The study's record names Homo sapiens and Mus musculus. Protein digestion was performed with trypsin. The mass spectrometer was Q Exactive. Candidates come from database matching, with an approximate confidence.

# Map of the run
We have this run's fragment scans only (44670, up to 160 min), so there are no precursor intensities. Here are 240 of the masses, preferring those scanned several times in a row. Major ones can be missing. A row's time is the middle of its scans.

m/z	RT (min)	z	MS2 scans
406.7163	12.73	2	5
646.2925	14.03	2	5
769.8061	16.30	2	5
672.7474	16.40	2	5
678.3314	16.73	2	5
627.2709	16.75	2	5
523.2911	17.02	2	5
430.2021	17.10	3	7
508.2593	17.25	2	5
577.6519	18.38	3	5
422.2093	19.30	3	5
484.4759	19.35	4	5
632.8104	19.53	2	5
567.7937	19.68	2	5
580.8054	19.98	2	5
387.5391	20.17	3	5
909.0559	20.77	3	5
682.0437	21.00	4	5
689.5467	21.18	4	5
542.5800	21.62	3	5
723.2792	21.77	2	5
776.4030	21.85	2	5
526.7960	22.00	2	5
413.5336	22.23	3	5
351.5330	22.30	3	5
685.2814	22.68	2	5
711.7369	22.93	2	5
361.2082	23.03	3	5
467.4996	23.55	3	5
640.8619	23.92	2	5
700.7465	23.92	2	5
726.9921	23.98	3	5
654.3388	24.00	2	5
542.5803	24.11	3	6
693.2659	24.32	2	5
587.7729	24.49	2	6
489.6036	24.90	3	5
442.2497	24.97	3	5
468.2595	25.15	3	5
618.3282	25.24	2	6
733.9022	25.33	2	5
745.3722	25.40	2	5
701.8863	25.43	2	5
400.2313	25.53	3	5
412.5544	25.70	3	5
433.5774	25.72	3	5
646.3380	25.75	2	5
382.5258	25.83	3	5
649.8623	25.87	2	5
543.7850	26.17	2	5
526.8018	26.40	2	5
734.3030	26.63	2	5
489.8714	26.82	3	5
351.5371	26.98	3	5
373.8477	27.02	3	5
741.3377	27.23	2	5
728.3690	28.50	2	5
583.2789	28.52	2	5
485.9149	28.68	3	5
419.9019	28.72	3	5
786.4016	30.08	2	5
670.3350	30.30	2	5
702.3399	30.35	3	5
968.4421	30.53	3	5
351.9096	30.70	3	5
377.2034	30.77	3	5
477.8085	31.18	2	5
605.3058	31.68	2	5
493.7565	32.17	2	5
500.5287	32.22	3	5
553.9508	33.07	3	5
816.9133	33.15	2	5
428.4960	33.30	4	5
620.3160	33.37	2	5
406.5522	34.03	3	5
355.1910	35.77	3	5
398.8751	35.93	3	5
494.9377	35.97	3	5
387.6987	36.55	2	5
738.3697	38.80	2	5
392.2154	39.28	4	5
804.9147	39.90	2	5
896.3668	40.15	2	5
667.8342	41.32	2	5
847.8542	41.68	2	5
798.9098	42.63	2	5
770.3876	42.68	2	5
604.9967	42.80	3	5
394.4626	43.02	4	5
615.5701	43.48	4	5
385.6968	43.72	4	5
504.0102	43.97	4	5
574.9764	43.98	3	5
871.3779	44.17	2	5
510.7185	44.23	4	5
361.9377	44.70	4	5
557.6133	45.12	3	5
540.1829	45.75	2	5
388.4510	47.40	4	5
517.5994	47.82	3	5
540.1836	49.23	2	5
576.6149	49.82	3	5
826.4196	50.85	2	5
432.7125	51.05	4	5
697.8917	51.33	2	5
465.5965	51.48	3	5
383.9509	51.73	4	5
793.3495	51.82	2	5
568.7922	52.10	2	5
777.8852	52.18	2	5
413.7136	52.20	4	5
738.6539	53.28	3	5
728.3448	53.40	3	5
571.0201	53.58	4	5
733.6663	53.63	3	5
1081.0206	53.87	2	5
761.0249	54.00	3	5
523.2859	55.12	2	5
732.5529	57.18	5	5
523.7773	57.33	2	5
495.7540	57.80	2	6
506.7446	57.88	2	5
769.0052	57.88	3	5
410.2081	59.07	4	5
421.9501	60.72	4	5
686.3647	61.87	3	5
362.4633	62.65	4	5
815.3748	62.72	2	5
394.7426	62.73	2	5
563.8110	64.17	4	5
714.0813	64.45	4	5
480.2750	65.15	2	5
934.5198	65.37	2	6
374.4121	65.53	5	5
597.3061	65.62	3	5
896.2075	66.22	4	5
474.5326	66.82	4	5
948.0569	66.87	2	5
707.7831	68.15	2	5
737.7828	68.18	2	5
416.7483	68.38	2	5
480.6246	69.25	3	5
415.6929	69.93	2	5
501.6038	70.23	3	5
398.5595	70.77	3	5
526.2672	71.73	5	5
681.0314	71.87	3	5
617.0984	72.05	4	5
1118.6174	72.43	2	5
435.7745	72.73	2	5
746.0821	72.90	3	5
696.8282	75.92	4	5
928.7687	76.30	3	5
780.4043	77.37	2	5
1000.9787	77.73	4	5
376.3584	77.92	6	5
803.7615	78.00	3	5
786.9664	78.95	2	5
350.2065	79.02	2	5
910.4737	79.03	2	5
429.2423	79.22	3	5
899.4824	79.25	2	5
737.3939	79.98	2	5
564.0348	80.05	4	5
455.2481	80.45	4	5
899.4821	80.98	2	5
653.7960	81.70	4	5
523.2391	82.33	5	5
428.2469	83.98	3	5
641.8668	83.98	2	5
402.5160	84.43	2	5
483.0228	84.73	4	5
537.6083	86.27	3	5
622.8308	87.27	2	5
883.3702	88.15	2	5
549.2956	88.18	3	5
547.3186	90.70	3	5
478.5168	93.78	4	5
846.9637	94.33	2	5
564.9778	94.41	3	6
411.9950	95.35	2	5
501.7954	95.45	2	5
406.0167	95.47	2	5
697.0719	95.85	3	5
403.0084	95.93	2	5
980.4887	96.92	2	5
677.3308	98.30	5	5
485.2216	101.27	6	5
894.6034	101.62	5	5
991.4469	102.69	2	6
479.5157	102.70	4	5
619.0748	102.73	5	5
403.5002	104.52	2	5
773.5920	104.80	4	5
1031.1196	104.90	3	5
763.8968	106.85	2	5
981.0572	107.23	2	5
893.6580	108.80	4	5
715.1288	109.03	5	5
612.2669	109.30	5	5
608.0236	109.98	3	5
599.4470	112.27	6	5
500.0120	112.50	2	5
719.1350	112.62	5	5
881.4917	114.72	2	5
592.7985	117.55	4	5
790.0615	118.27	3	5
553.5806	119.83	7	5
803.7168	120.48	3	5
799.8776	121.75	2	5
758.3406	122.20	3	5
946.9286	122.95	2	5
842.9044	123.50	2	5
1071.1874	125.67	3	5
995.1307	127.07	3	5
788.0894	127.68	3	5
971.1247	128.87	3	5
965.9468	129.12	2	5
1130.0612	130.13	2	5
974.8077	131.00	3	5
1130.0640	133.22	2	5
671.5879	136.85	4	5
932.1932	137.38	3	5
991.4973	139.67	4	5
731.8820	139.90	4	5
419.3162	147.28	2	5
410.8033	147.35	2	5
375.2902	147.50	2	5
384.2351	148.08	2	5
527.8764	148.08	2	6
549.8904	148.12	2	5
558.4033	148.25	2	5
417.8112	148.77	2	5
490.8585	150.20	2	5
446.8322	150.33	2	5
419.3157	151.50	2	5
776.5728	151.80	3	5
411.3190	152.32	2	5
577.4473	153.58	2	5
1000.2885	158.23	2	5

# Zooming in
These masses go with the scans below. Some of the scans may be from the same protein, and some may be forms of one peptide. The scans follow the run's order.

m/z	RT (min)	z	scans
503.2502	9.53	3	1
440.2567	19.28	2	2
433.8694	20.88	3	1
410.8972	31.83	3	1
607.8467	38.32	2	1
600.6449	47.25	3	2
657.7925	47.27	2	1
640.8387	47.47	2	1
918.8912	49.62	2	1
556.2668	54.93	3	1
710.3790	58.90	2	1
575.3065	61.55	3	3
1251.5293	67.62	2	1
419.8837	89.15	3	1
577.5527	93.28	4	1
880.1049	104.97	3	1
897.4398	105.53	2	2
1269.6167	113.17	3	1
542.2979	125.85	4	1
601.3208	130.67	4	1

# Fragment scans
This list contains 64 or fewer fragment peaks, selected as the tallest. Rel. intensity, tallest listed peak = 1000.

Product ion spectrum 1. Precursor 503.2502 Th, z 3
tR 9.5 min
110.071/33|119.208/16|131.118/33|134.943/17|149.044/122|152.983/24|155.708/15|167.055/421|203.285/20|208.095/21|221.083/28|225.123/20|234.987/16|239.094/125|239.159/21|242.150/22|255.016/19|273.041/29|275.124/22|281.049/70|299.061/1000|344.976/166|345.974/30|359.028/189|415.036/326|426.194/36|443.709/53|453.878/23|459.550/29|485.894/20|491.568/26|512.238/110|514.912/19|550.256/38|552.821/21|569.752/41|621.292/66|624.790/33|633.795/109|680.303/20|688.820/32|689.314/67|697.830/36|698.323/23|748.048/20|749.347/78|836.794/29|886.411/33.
Ranked matches: {"IQKDHHQASNSSR": "99%"}
Identified fragments: 512.238 y9^2, 633.795 y11^2, 749.347 y7, 689.314 y12-17^2, 621.292 y6, 443.709 y8^2, 569.752 y10^2, 550.256 y5, 697.830 y12^2, 624.790 y11-18^2, 886.411 y8, 110.071 H immonium, 688.820 y12-18^2, 242.150 b2, 225.123 b2-17

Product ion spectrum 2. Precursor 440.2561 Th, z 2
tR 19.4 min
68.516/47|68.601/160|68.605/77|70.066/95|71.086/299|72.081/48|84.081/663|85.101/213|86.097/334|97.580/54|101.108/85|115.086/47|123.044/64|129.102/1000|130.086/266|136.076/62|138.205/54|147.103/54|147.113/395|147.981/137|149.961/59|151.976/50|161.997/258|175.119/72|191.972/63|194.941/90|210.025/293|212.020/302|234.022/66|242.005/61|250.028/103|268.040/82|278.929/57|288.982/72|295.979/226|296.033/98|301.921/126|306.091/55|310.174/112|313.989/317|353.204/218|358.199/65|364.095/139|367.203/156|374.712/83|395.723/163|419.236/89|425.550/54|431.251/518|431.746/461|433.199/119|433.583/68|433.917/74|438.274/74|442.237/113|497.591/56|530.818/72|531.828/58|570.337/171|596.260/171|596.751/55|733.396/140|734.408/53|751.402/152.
Ranked matches: no reliable match

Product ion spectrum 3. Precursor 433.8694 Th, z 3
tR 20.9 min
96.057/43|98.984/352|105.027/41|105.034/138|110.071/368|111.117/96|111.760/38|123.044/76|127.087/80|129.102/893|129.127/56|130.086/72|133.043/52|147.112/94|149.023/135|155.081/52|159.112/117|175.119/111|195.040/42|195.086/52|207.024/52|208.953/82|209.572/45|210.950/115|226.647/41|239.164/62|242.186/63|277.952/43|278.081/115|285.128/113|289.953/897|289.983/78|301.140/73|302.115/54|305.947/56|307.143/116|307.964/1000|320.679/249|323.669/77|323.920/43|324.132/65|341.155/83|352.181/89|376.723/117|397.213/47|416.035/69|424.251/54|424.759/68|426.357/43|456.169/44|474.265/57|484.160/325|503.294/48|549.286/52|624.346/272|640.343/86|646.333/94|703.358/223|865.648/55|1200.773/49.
Ranked matches: {"HGEC[Carbamidomethyl]IGPNKC[Carbamidomethyl]K": "99%"}
Identified fragments: 129.102 y1-18, 110.071 H immonium, 484.160 b4, 703.358 y6, 307.143 y2, 646.333 y5, 147.112 y1, 352.181 y6^2, 323.669 y5^2, 130.086 y1-17, 324.132 b3, 133.043 C(cam) immonium, 195.086 b2, 549.286 y4, 456.169 a4

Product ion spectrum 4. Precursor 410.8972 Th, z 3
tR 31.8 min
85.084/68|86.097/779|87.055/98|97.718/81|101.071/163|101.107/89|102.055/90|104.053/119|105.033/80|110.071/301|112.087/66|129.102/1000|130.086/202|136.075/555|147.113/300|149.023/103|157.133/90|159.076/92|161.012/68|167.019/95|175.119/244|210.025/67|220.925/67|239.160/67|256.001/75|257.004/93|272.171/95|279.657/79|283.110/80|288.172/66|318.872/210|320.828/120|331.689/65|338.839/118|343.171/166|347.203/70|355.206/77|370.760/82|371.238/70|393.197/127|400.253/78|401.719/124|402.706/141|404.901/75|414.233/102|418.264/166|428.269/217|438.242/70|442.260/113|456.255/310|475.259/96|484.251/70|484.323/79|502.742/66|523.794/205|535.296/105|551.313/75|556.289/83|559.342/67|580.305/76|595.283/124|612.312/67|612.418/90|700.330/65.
Ranked matches: {"KSNQQNLGTIK": "90%"}
Identified fragments: 129.102 y1-18, 86.097 L/I immonium, 147.113 y1, 130.086 y1-17, 418.264 y4, 101.071 Q immonium, 442.260 y8-18^2, 87.055 N immonium, 101.107 a1, 400.253 y4-18, 404.901 precursor-18^3, 484.251 int QQNL, 700.330 b6

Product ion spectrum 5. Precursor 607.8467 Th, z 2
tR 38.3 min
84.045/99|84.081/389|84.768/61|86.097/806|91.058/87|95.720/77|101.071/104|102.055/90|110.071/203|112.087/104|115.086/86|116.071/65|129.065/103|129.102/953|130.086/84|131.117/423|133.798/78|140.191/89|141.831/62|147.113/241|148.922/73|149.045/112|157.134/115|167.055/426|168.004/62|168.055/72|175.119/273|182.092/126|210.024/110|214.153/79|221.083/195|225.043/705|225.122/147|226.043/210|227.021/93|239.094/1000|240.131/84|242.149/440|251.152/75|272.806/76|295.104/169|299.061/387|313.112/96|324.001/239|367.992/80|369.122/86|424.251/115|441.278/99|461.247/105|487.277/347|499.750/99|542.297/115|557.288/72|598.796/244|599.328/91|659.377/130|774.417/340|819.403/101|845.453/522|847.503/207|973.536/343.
Ranked matches: {"LQKADVVAQSR": "99%"}
Identified fragments: 86.097 L/I immonium, 845.453 y8, 242.149 b2, 84.081 K-17 immonium, 487.277 y9^2, 973.536 y9, 774.417 y7, 175.119 y1, 225.122 b2-17, 659.377 y6, 424.251 b4-17, 542.297 y5-18, 461.247 y4, 112.087 R-17 immonium, 101.071 Q immonium, 441.278 b4, 84.045 Q-17 immonium, 599.328 precursor-17^2, 214.153 a2

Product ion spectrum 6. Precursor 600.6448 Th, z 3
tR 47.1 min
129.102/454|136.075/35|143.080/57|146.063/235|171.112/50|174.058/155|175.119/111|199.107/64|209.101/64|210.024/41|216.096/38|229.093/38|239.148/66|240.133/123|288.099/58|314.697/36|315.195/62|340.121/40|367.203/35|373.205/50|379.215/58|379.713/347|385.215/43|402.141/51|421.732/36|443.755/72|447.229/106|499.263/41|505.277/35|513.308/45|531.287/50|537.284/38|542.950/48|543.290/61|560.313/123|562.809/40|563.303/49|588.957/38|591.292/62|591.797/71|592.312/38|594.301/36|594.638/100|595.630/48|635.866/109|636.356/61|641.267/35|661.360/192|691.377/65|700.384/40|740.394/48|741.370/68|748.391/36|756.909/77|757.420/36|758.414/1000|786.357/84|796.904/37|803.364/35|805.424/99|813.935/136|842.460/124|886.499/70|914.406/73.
Ranked matches: {"[Acetyl]-MNNQKQQKPTLSGQR": "99%"}
Identified fragments: 758.414 y7, 379.713 y7^2, 146.063 a1, 661.360 y6, 174.058 b1, 813.935 y14^2, 560.313 y5, 175.119 y1, 635.866 y11^2, 447.229 y4, 594.638 precursor-18^3, 805.424 y14-17^2, 786.357 b6, 756.909 y13^2, 914.406 b7, 443.755 y8^2, 886.499 y8, 691.377 y12-17^2, 199.107 int PT, 543.290 y5-17, 288.099 b2, 402.141 b3, 171.112 int PT-28, 563.303 y10-17^2, 740.394 y7-18, 385.215 int QKQ, 499.263 int NQKQ, 562.809 y10-18^2, 229.093 int NN, 748.391 y13-17^2, 641.267 b5-17

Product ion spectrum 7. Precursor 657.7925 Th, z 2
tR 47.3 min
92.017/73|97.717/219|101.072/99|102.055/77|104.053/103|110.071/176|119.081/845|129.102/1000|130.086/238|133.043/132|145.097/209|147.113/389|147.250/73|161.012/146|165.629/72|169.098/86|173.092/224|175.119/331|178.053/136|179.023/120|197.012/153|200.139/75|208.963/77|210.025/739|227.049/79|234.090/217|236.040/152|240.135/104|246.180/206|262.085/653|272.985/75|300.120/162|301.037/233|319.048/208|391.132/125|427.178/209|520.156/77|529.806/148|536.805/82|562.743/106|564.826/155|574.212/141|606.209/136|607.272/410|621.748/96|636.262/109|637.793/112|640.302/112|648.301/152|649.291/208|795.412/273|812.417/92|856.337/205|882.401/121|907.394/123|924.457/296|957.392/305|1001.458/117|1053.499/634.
Ranked matches: {"TC[Carbamidomethyl]EEC[Carbamidomethyl]NFKVK": "99%"}
Identified fragments: 129.102 y1-18, 262.085 b2, 1053.499 y8, 607.272 y9^2, 147.113 y1, 924.457 y7, 795.412 y6, 130.086 y1-17, 234.090 a2, 246.180 y2, 133.043 C(cam) immonium, 391.132 b3, 102.055 E immonium

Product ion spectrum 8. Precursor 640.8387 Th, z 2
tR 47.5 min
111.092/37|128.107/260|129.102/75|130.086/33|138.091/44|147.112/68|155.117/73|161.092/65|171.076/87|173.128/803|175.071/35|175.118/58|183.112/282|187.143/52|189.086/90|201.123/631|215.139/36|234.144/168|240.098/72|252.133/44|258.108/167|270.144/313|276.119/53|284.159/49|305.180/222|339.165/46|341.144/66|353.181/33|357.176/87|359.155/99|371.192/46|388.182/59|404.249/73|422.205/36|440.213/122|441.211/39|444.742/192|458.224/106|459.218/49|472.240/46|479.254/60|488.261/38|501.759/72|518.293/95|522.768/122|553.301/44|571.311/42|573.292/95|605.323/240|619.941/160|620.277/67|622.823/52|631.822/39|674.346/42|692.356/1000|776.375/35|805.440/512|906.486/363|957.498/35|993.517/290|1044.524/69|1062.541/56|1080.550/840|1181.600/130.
Ranked matches: {"VTSSTISSNVASK": "99%"}
Identified fragments: 692.356 y7, 1080.550 y11, 173.128 a2, 201.123 b2, 805.440 y8, 906.486 y9, 270.144 b3-18, 993.517 y10, 183.112 b2-18, 605.323 y6, 305.180 y3, 444.742 y9-18^2, 234.144 y2, 258.108 int TSS-18, 1181.600 y12, 458.224 b5-18, 518.293 y5, 189.086 int TS, 357.176 b4-18, 171.076 int TS-18, 129.102 y1-18, 404.249 y4, 147.112 y1, 161.092 int TS-28, 388.182 int SSNV, 1062.541 y11-18, 276.119 int TSS, 187.143 int TI-28, 571.311 b6-18, 674.346 y7-18, 488.261 y10-18^2, 215.139 int TI, 175.071 int SS, 130.086 y1-17

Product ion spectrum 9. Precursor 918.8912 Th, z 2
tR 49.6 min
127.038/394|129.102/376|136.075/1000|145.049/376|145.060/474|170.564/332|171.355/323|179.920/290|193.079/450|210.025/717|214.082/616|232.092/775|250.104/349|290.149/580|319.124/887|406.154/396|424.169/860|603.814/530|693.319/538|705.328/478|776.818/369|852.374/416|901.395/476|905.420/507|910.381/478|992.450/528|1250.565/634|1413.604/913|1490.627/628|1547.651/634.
Ranked matches: {"AAFGGSGGRGSSSGGGYSSGSS": "90%"}
Identified fragments: 136.075 Y immonium, 1413.604 b17, 319.124 y4-18, 424.169 y5, 232.092 y3-18, 1250.565 b16, 1547.651 y19, 1490.627 y18, 290.149 b3, 992.450 b12, 905.420 b11, 910.381 precursor-17^2, 145.060 int GS, 193.079 y2, 406.154 y5-18, 250.104 y3

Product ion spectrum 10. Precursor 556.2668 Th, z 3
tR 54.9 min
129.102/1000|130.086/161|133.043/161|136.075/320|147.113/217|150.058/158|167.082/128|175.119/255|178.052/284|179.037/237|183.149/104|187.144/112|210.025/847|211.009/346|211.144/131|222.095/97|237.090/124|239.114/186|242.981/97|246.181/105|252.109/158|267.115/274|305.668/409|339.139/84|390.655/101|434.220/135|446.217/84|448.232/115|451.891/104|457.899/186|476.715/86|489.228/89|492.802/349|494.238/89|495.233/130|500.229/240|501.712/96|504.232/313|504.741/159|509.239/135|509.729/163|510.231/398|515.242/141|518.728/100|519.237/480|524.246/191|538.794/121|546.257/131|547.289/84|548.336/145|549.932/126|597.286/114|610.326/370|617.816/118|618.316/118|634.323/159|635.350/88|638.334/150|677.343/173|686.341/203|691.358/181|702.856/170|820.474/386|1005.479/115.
Ranked matches: {"MYHTKGQEGSVC[Carbamidomethyl]LR isolated at M+1": "99%"}
Identified fragments: 136.075 Y immonium, 267.115 b4^2, 175.119 y1, 686.341 y12^2, 457.899 y12^3, 691.358 y6, 677.343 y12-18^2, 133.043 C(cam) immonium, 634.323 y5, 549.932 precursor-18^3, 618.316 y11^2 isotope, 617.816 y11^2, 448.232 y3, 1005.479 y9, 494.238 y9-18^2

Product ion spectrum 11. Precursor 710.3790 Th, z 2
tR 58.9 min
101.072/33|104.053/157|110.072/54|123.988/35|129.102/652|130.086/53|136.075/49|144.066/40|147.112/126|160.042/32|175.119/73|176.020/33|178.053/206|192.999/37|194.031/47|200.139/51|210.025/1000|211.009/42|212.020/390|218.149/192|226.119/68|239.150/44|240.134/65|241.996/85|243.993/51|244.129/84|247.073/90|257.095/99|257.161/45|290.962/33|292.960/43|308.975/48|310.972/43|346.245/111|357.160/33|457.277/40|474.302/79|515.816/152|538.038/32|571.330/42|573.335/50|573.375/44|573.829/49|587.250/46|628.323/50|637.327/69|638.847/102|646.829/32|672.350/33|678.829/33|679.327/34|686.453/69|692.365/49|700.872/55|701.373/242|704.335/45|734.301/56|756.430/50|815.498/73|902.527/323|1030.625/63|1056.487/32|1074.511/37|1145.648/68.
Ranked matches: {"[Acetyl]-TMDKSELVQKAK": "99%"}
Identified fragments: 129.102 y1-18, 902.527 y8, 701.373 precursor-18^2, 218.149 y2, 104.053 M immonium, 515.816 y9^2, 147.112 y1, 346.245 y3, 638.847 y11^2, 257.095 b2-18, 474.302 y4, 815.498 y7, 686.453 y6, 637.327 b11^2, 1145.648 y10, 1030.625 y9, 734.301 b6, 130.086 y1-17, 200.139 y2-18, 628.323 b11-18^2, 573.335 y10^2, 587.250 b5-18, 573.375 y5, 457.277 y4-17, 144.066 b1, 1074.511 b9, 101.072 Q immonium

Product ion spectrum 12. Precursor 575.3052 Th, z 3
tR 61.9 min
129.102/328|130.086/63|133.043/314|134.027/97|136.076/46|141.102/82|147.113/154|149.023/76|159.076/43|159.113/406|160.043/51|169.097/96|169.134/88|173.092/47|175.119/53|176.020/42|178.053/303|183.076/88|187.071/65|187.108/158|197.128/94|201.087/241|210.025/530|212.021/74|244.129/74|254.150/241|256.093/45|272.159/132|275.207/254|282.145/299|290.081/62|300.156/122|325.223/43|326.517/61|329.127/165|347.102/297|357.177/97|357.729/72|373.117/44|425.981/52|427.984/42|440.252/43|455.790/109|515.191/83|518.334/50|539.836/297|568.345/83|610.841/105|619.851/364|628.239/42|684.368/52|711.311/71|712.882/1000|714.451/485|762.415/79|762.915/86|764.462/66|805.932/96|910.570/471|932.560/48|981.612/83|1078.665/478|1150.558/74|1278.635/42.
Ranked matches: {"[Acetyl]-ASVGEC[Carbamidomethyl]PAPVPVKDKK": "99%"}
Identified fragments: 712.882 y13^2, 714.451 y6, 1078.665 y10, 910.570 y8, 619.851 y11^2, 129.102 y1-18, 133.043 C(cam) immonium, 282.145 b3-18, 539.836 y10^2, 347.102 int GEC[Carbamidomethyl], 275.207 y2, 201.087 b2, 329.127 int C[Carbamidomethyl]PA, 187.108 y3-17^2, 147.113 y1, 272.159 a3, 300.156 b3, 455.790 y8^2, 610.841 y11-18^2, 357.177 b4, 805.932 y15^2, 169.097 int PA, 197.128 int PV, 183.076 b2-18, 169.134 int PV-28, 762.915 y14^2 isotope, 568.345 int PVKDK, 981.612 y9, 141.102 int PA-28, 762.415 y14^2, 244.129 int KD, 357.729 y6^2, 187.071 int GE, 130.086 y1-17, 290.081 int EC[Carbamidomethyl], 684.368 y12^2, 518.334 y4, 173.092 a2, 159.076 int GE-28, 325.223 int PVK, 440.252 int PVKD, 628.239 b6-18

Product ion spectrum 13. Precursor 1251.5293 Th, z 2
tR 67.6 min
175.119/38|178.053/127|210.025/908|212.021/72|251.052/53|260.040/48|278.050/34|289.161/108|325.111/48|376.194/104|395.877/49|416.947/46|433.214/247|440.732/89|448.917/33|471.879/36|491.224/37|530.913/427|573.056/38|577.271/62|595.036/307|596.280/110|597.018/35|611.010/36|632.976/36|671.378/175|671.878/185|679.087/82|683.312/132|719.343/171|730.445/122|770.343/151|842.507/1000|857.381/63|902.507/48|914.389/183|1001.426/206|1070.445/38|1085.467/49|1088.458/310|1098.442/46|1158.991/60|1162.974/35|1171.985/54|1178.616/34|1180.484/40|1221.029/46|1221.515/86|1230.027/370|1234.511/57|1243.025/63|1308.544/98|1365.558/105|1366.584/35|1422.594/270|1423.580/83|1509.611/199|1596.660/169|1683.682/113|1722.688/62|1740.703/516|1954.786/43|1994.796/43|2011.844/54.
Ranked matches: {"AAFGGSGGR[Deamidated]GSSSGGGYSSGSSSYGSGGR": "90%"}
Identified fragments: 1740.703 y20, 1088.458 y12, 1422.594 y16, 433.214 y5, 1001.426 y11, 1509.611 y17, 914.389 y10, 1596.660 y18, 770.343 y8, 683.312 y7, 1683.682 y19, 596.280 y6, 289.161 y3, 1365.558 y15, 376.194 y4, 1308.544 y14, 857.381 y9, 1243.025 precursor-17^2, 1722.688 y20-18, 1234.511 b16-17, 2011.844 y23, 1171.985 y27-17^2, 1098.442 b26-18^2, 1954.786 y22, 1994.796 y23-17, 1180.484 y27^2, 1070.445 y12-18, 175.119 y1, 491.224 b6

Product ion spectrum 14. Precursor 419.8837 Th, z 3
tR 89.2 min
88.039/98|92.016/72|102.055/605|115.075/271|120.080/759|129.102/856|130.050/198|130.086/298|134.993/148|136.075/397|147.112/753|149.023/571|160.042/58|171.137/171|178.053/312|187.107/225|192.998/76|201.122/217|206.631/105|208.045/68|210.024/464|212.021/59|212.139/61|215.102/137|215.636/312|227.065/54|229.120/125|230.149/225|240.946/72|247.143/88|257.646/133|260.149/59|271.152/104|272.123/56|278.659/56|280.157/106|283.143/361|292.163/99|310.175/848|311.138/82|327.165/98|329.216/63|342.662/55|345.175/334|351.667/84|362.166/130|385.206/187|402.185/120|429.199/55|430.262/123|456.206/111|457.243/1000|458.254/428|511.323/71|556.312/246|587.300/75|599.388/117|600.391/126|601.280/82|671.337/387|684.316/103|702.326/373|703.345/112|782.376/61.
Ranked matches: {"TKDIEDVFYK": "99%"}
Identified fragments: 457.243 y3, 129.102 y1-18, 310.175 y2, 120.080 F immonium, 147.112 y1, 102.055 E immonium, 458.254 b4, 136.075 Y immonium, 671.337 y5, 702.326 b6, 283.143 int FY-28, 345.175 b3, 130.086 y1-17, 556.312 y4, 187.107 int DV-28, 230.149 b2, 215.102 int DV, 362.166 int DVF, 430.262 a4, 684.316 b6-18, 292.163 y2-18, 327.165 b3-18, 88.039 D immonium, 247.143 int VF, 351.667 b6^2, 311.138 int FY, 587.300 b5, 212.139 b2-18, 278.659 y4^2, 342.662 b6-18^2

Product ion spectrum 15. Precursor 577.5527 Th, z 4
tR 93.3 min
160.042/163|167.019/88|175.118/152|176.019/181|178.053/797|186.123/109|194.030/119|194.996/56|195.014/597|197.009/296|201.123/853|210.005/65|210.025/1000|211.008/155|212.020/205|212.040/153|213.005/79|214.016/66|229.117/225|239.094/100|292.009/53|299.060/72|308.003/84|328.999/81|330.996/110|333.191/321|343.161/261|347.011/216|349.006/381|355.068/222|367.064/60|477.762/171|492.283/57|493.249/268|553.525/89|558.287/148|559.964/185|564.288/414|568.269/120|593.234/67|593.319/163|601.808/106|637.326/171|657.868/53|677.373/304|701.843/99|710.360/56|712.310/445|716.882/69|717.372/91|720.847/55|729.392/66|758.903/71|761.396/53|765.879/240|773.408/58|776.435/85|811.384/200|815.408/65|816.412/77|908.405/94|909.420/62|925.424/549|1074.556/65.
Ranked matches: {"AGKSSGSGAGKGAVSAEQVIAGFNR isolated at M+1": "90%"}
Identified fragments: 564.288 y5, 677.373 y6, 493.249 y4, 343.161 b9-18^2, 765.879 b18^2, 637.326 b16^2, 175.118 y1, 558.287 b14^2, 601.808 b15^2, 701.843 b17^2, 776.435 y7, 815.408 b19^2

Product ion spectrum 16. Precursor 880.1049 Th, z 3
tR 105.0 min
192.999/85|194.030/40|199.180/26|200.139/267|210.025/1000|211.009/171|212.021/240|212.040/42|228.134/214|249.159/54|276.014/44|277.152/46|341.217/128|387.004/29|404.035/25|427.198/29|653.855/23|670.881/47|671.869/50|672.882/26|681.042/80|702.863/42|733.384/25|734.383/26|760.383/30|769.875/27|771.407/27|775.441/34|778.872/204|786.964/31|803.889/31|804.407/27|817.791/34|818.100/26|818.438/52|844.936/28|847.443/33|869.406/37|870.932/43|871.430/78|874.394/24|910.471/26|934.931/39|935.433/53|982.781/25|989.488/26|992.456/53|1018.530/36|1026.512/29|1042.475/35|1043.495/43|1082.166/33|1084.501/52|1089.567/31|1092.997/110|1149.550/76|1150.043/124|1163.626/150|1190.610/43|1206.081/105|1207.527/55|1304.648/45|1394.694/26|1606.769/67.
Ranked matches: {"NILITTNMMSSQNTANESSNALKR": "99%"}
Identified fragments: 200.139 a2, 228.134 b2, 341.217 b3, 1150.043 y21^2 isotope, 1092.997 y20^2, 1206.081 y22^2, 1149.550 y21^2, 1606.769 y15, 935.433 y17^2 isotope, 1304.648 y12, 1190.610 y11, 934.931 y17^2, 869.406 y16^2, 1018.530 y9, 1042.475 y19^2, 775.441 y7, 1089.567 y10, 803.889 y15^2, 760.383 y14^2

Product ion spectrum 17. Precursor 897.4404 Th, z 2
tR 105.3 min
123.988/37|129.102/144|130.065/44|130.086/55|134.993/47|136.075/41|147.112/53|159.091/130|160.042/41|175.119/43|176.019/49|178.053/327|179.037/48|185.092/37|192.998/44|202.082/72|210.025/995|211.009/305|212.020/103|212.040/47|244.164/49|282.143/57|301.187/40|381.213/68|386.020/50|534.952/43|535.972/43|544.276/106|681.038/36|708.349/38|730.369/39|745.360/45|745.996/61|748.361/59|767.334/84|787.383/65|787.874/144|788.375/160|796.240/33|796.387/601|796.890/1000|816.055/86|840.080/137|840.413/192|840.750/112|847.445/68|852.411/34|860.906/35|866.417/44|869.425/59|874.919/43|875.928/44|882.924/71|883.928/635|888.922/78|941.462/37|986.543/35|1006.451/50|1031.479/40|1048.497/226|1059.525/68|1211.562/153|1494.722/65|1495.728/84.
Ranked matches: unidentified

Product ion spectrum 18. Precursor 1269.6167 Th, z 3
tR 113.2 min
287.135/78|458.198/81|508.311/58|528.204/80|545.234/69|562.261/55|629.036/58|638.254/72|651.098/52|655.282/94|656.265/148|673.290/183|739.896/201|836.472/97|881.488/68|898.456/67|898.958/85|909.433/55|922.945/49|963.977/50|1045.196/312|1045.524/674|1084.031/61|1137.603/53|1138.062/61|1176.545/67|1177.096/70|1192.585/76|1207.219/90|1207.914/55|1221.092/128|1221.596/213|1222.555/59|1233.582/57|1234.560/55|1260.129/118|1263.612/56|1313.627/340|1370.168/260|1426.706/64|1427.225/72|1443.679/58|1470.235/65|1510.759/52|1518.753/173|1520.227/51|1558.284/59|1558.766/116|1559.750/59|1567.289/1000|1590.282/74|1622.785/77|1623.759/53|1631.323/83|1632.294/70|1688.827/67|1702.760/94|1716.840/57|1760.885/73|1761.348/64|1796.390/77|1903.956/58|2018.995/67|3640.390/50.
Ranked matches: {"SQASGNQPPSILGQGGSAQNMGPRPGAPSQGLFGQPSSR isolated at M+1": "90%"}
Identified fragments: 1567.289 y32^2, 1313.627 y27^2, 1370.168 y28^2, 1221.596 y25^2 isotope, 673.290 b7, 1518.753 y31^2, 656.265 b7-17, 1221.092 y25^2, 1558.766 y32-17^2, 655.282 b7-18, 898.958 y18^2 isotope, 1631.323 y33^2, 528.204 b6-17, 287.135 b3, 1622.785 y33-17^2, 1192.585 y24^2, 545.234 b6, 898.456 y18^2, 1470.235 y30^2, 1426.706 y29^2, 1558.284 y32-18^2, 508.311 int PPSIL, 1716.840 y35^2, 1263.612 precursor-17^3, 963.977 y19^2

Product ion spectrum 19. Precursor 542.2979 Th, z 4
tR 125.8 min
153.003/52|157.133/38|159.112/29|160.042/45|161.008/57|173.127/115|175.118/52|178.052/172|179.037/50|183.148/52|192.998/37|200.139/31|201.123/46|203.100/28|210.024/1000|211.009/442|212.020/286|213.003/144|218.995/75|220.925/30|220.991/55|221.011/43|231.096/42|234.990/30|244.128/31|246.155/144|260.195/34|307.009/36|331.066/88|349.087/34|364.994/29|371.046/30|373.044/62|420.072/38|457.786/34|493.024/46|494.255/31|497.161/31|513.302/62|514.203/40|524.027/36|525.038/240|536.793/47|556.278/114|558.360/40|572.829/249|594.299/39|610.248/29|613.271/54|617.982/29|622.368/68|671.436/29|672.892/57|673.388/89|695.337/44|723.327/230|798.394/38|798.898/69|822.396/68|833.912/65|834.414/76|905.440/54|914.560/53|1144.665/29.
Ranked matches: {"ILHDDEVTVTEDKINALIK": "99%"}
Identified fragments: 572.829 y10^2, 723.327 b6, 673.388 y12^2 isotope, 622.368 y11^2, 822.396 b7, 513.302 y9-18^2, 672.892 y12^2, 905.440 b8-18, 914.560 y8, 695.337 a6, 558.360 y5, 594.299 b5, 260.195 y2, 457.786 y8^2, 671.436 y6, 1144.665 y10

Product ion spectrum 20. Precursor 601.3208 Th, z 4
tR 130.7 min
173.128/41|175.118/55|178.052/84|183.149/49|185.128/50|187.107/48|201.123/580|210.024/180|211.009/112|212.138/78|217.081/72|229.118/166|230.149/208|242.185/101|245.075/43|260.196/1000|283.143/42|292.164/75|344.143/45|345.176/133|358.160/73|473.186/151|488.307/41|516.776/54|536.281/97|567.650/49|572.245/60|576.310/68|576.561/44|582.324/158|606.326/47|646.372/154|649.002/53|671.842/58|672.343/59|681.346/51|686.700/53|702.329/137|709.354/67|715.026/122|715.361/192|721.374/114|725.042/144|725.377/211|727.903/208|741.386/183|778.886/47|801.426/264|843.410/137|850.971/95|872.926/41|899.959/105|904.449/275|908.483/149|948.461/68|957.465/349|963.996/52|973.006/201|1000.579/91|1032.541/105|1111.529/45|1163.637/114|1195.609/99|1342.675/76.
Compared with scan 14, the neutral mass is about 1144.62 Da heavier. The peaks in common include that scan's b2, b3 and b6. Shifted by that mass, divided by the ion's charge: scan 14's y4^2 to 850.971 (y14^2 here).
Ranked matches: {"TKDIEDVFYKYGAIRDIDLK": "99%"}
Identified fragments: 260.196 y2, 201.123 int DI-28, 801.426 precursor^3, 725.377 y18^3 isotope, 727.903 y12^2, 230.149 b2, 973.006 y16^2, 715.361 b18^3 isotope, 229.118 int DI, 582.324 y10^2, 646.372 y11^2, 473.186 int DIED, 908.483 y15^2, 725.042 y18^3, 702.329 b6, 345.176 b3, 715.026 b18^3, 1163.637 y10, 242.185 y2-18, 850.971 y14^2, 1000.579 y9, 212.138 b2-18, 292.164 int YK, 358.160 int DIE, 217.081 int ED-28, 948.461 b8, 649.002 y16^3, 686.700 y17^3, 963.996 y16-18^2, 185.128 int AI, 567.650 y14^3, 344.143 int EDV, 1111.529 b9, 245.075 int ED, 488.307 y4

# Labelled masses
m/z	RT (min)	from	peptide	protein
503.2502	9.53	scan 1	IQKDHHQASNSSR	DKK1
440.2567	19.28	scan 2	unassigned	-
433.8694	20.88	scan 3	HGEC[Carbamidomethyl]IGPNKC[Carbamidomethyl]K	NPNT
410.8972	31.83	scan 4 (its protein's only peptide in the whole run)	KSNQQNLGTIK	RRM1 (rests on one peptide)
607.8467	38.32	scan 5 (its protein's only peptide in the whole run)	LQKADVVAQSR	DCAF1 (rests on one peptide)
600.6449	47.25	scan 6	[Acetyl]-MNNQKQQKPTLSGQR	BZW1
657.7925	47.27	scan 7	TC[Carbamidomethyl]EEC[Carbamidomethyl]NFKVK	ITGB4
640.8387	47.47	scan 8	VTSSTISSNVASK	KRT2 (or a close relative), a contaminant
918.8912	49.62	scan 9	AAFGGSGGRGSSSGGGYSSGSS	KRT2 (or a close relative), a contaminant
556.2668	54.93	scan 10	MYHTKGQEGSVC[Carbamidomethyl]LR isolated at M+1	DKK1
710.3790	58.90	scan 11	[Acetyl]-TMDKSELVQKAK	YWHAB
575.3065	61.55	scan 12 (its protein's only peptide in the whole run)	[Acetyl]-ASVGEC[Carbamidomethyl]PAPVPVKDKK	ATP5MF (rests on one peptide)
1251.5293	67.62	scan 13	AAFGGSGGR[Deamidated]GSSSGGGYSSGSSSYGSGGR	KRT2 (or a close relative), a contaminant
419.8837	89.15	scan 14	TKDIEDVFYK	SRSF1
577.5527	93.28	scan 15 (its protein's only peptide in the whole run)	AGKSSGSGAGKGAVSAEQVIAGFNR isolated at M+1	PFDN2 (rests on one peptide)
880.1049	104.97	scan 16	NILITTNMMSSQNTANESSNALKR	TAF9
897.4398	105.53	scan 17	unassigned	-
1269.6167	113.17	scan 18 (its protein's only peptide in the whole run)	SQASGNQPPSILGQGGSAQNMGPRPGAPSQGLFGQPSSR isolated at M+1	NCOA5 (rests on one peptide)
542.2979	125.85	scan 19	ILHDDEVTVTEDKINALIK	RPLP1
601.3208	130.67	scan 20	TKDIEDVFYKYGAIRDIDLK	SRSF1

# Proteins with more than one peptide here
- Scans 1 and 10: 2 peptides of Dickkopf-related protein 1 (DKK1, O94907). These scans cover residues 178-191 and 247-259 of its 266 residues.
- Scans 8, 9 and 13: 3 peptides of Keratin, type II cytoskeletal 2 epidermal (KRT2, P35908), a common contaminant. These scans cover residues 503-544 of its 639 residues.
- Scans 14 and 20: 2 peptides of Serine/arginine-rich splicing factor 1 (SRSF1, Q07955). These scans cover residues 29-48 of its 248 residues.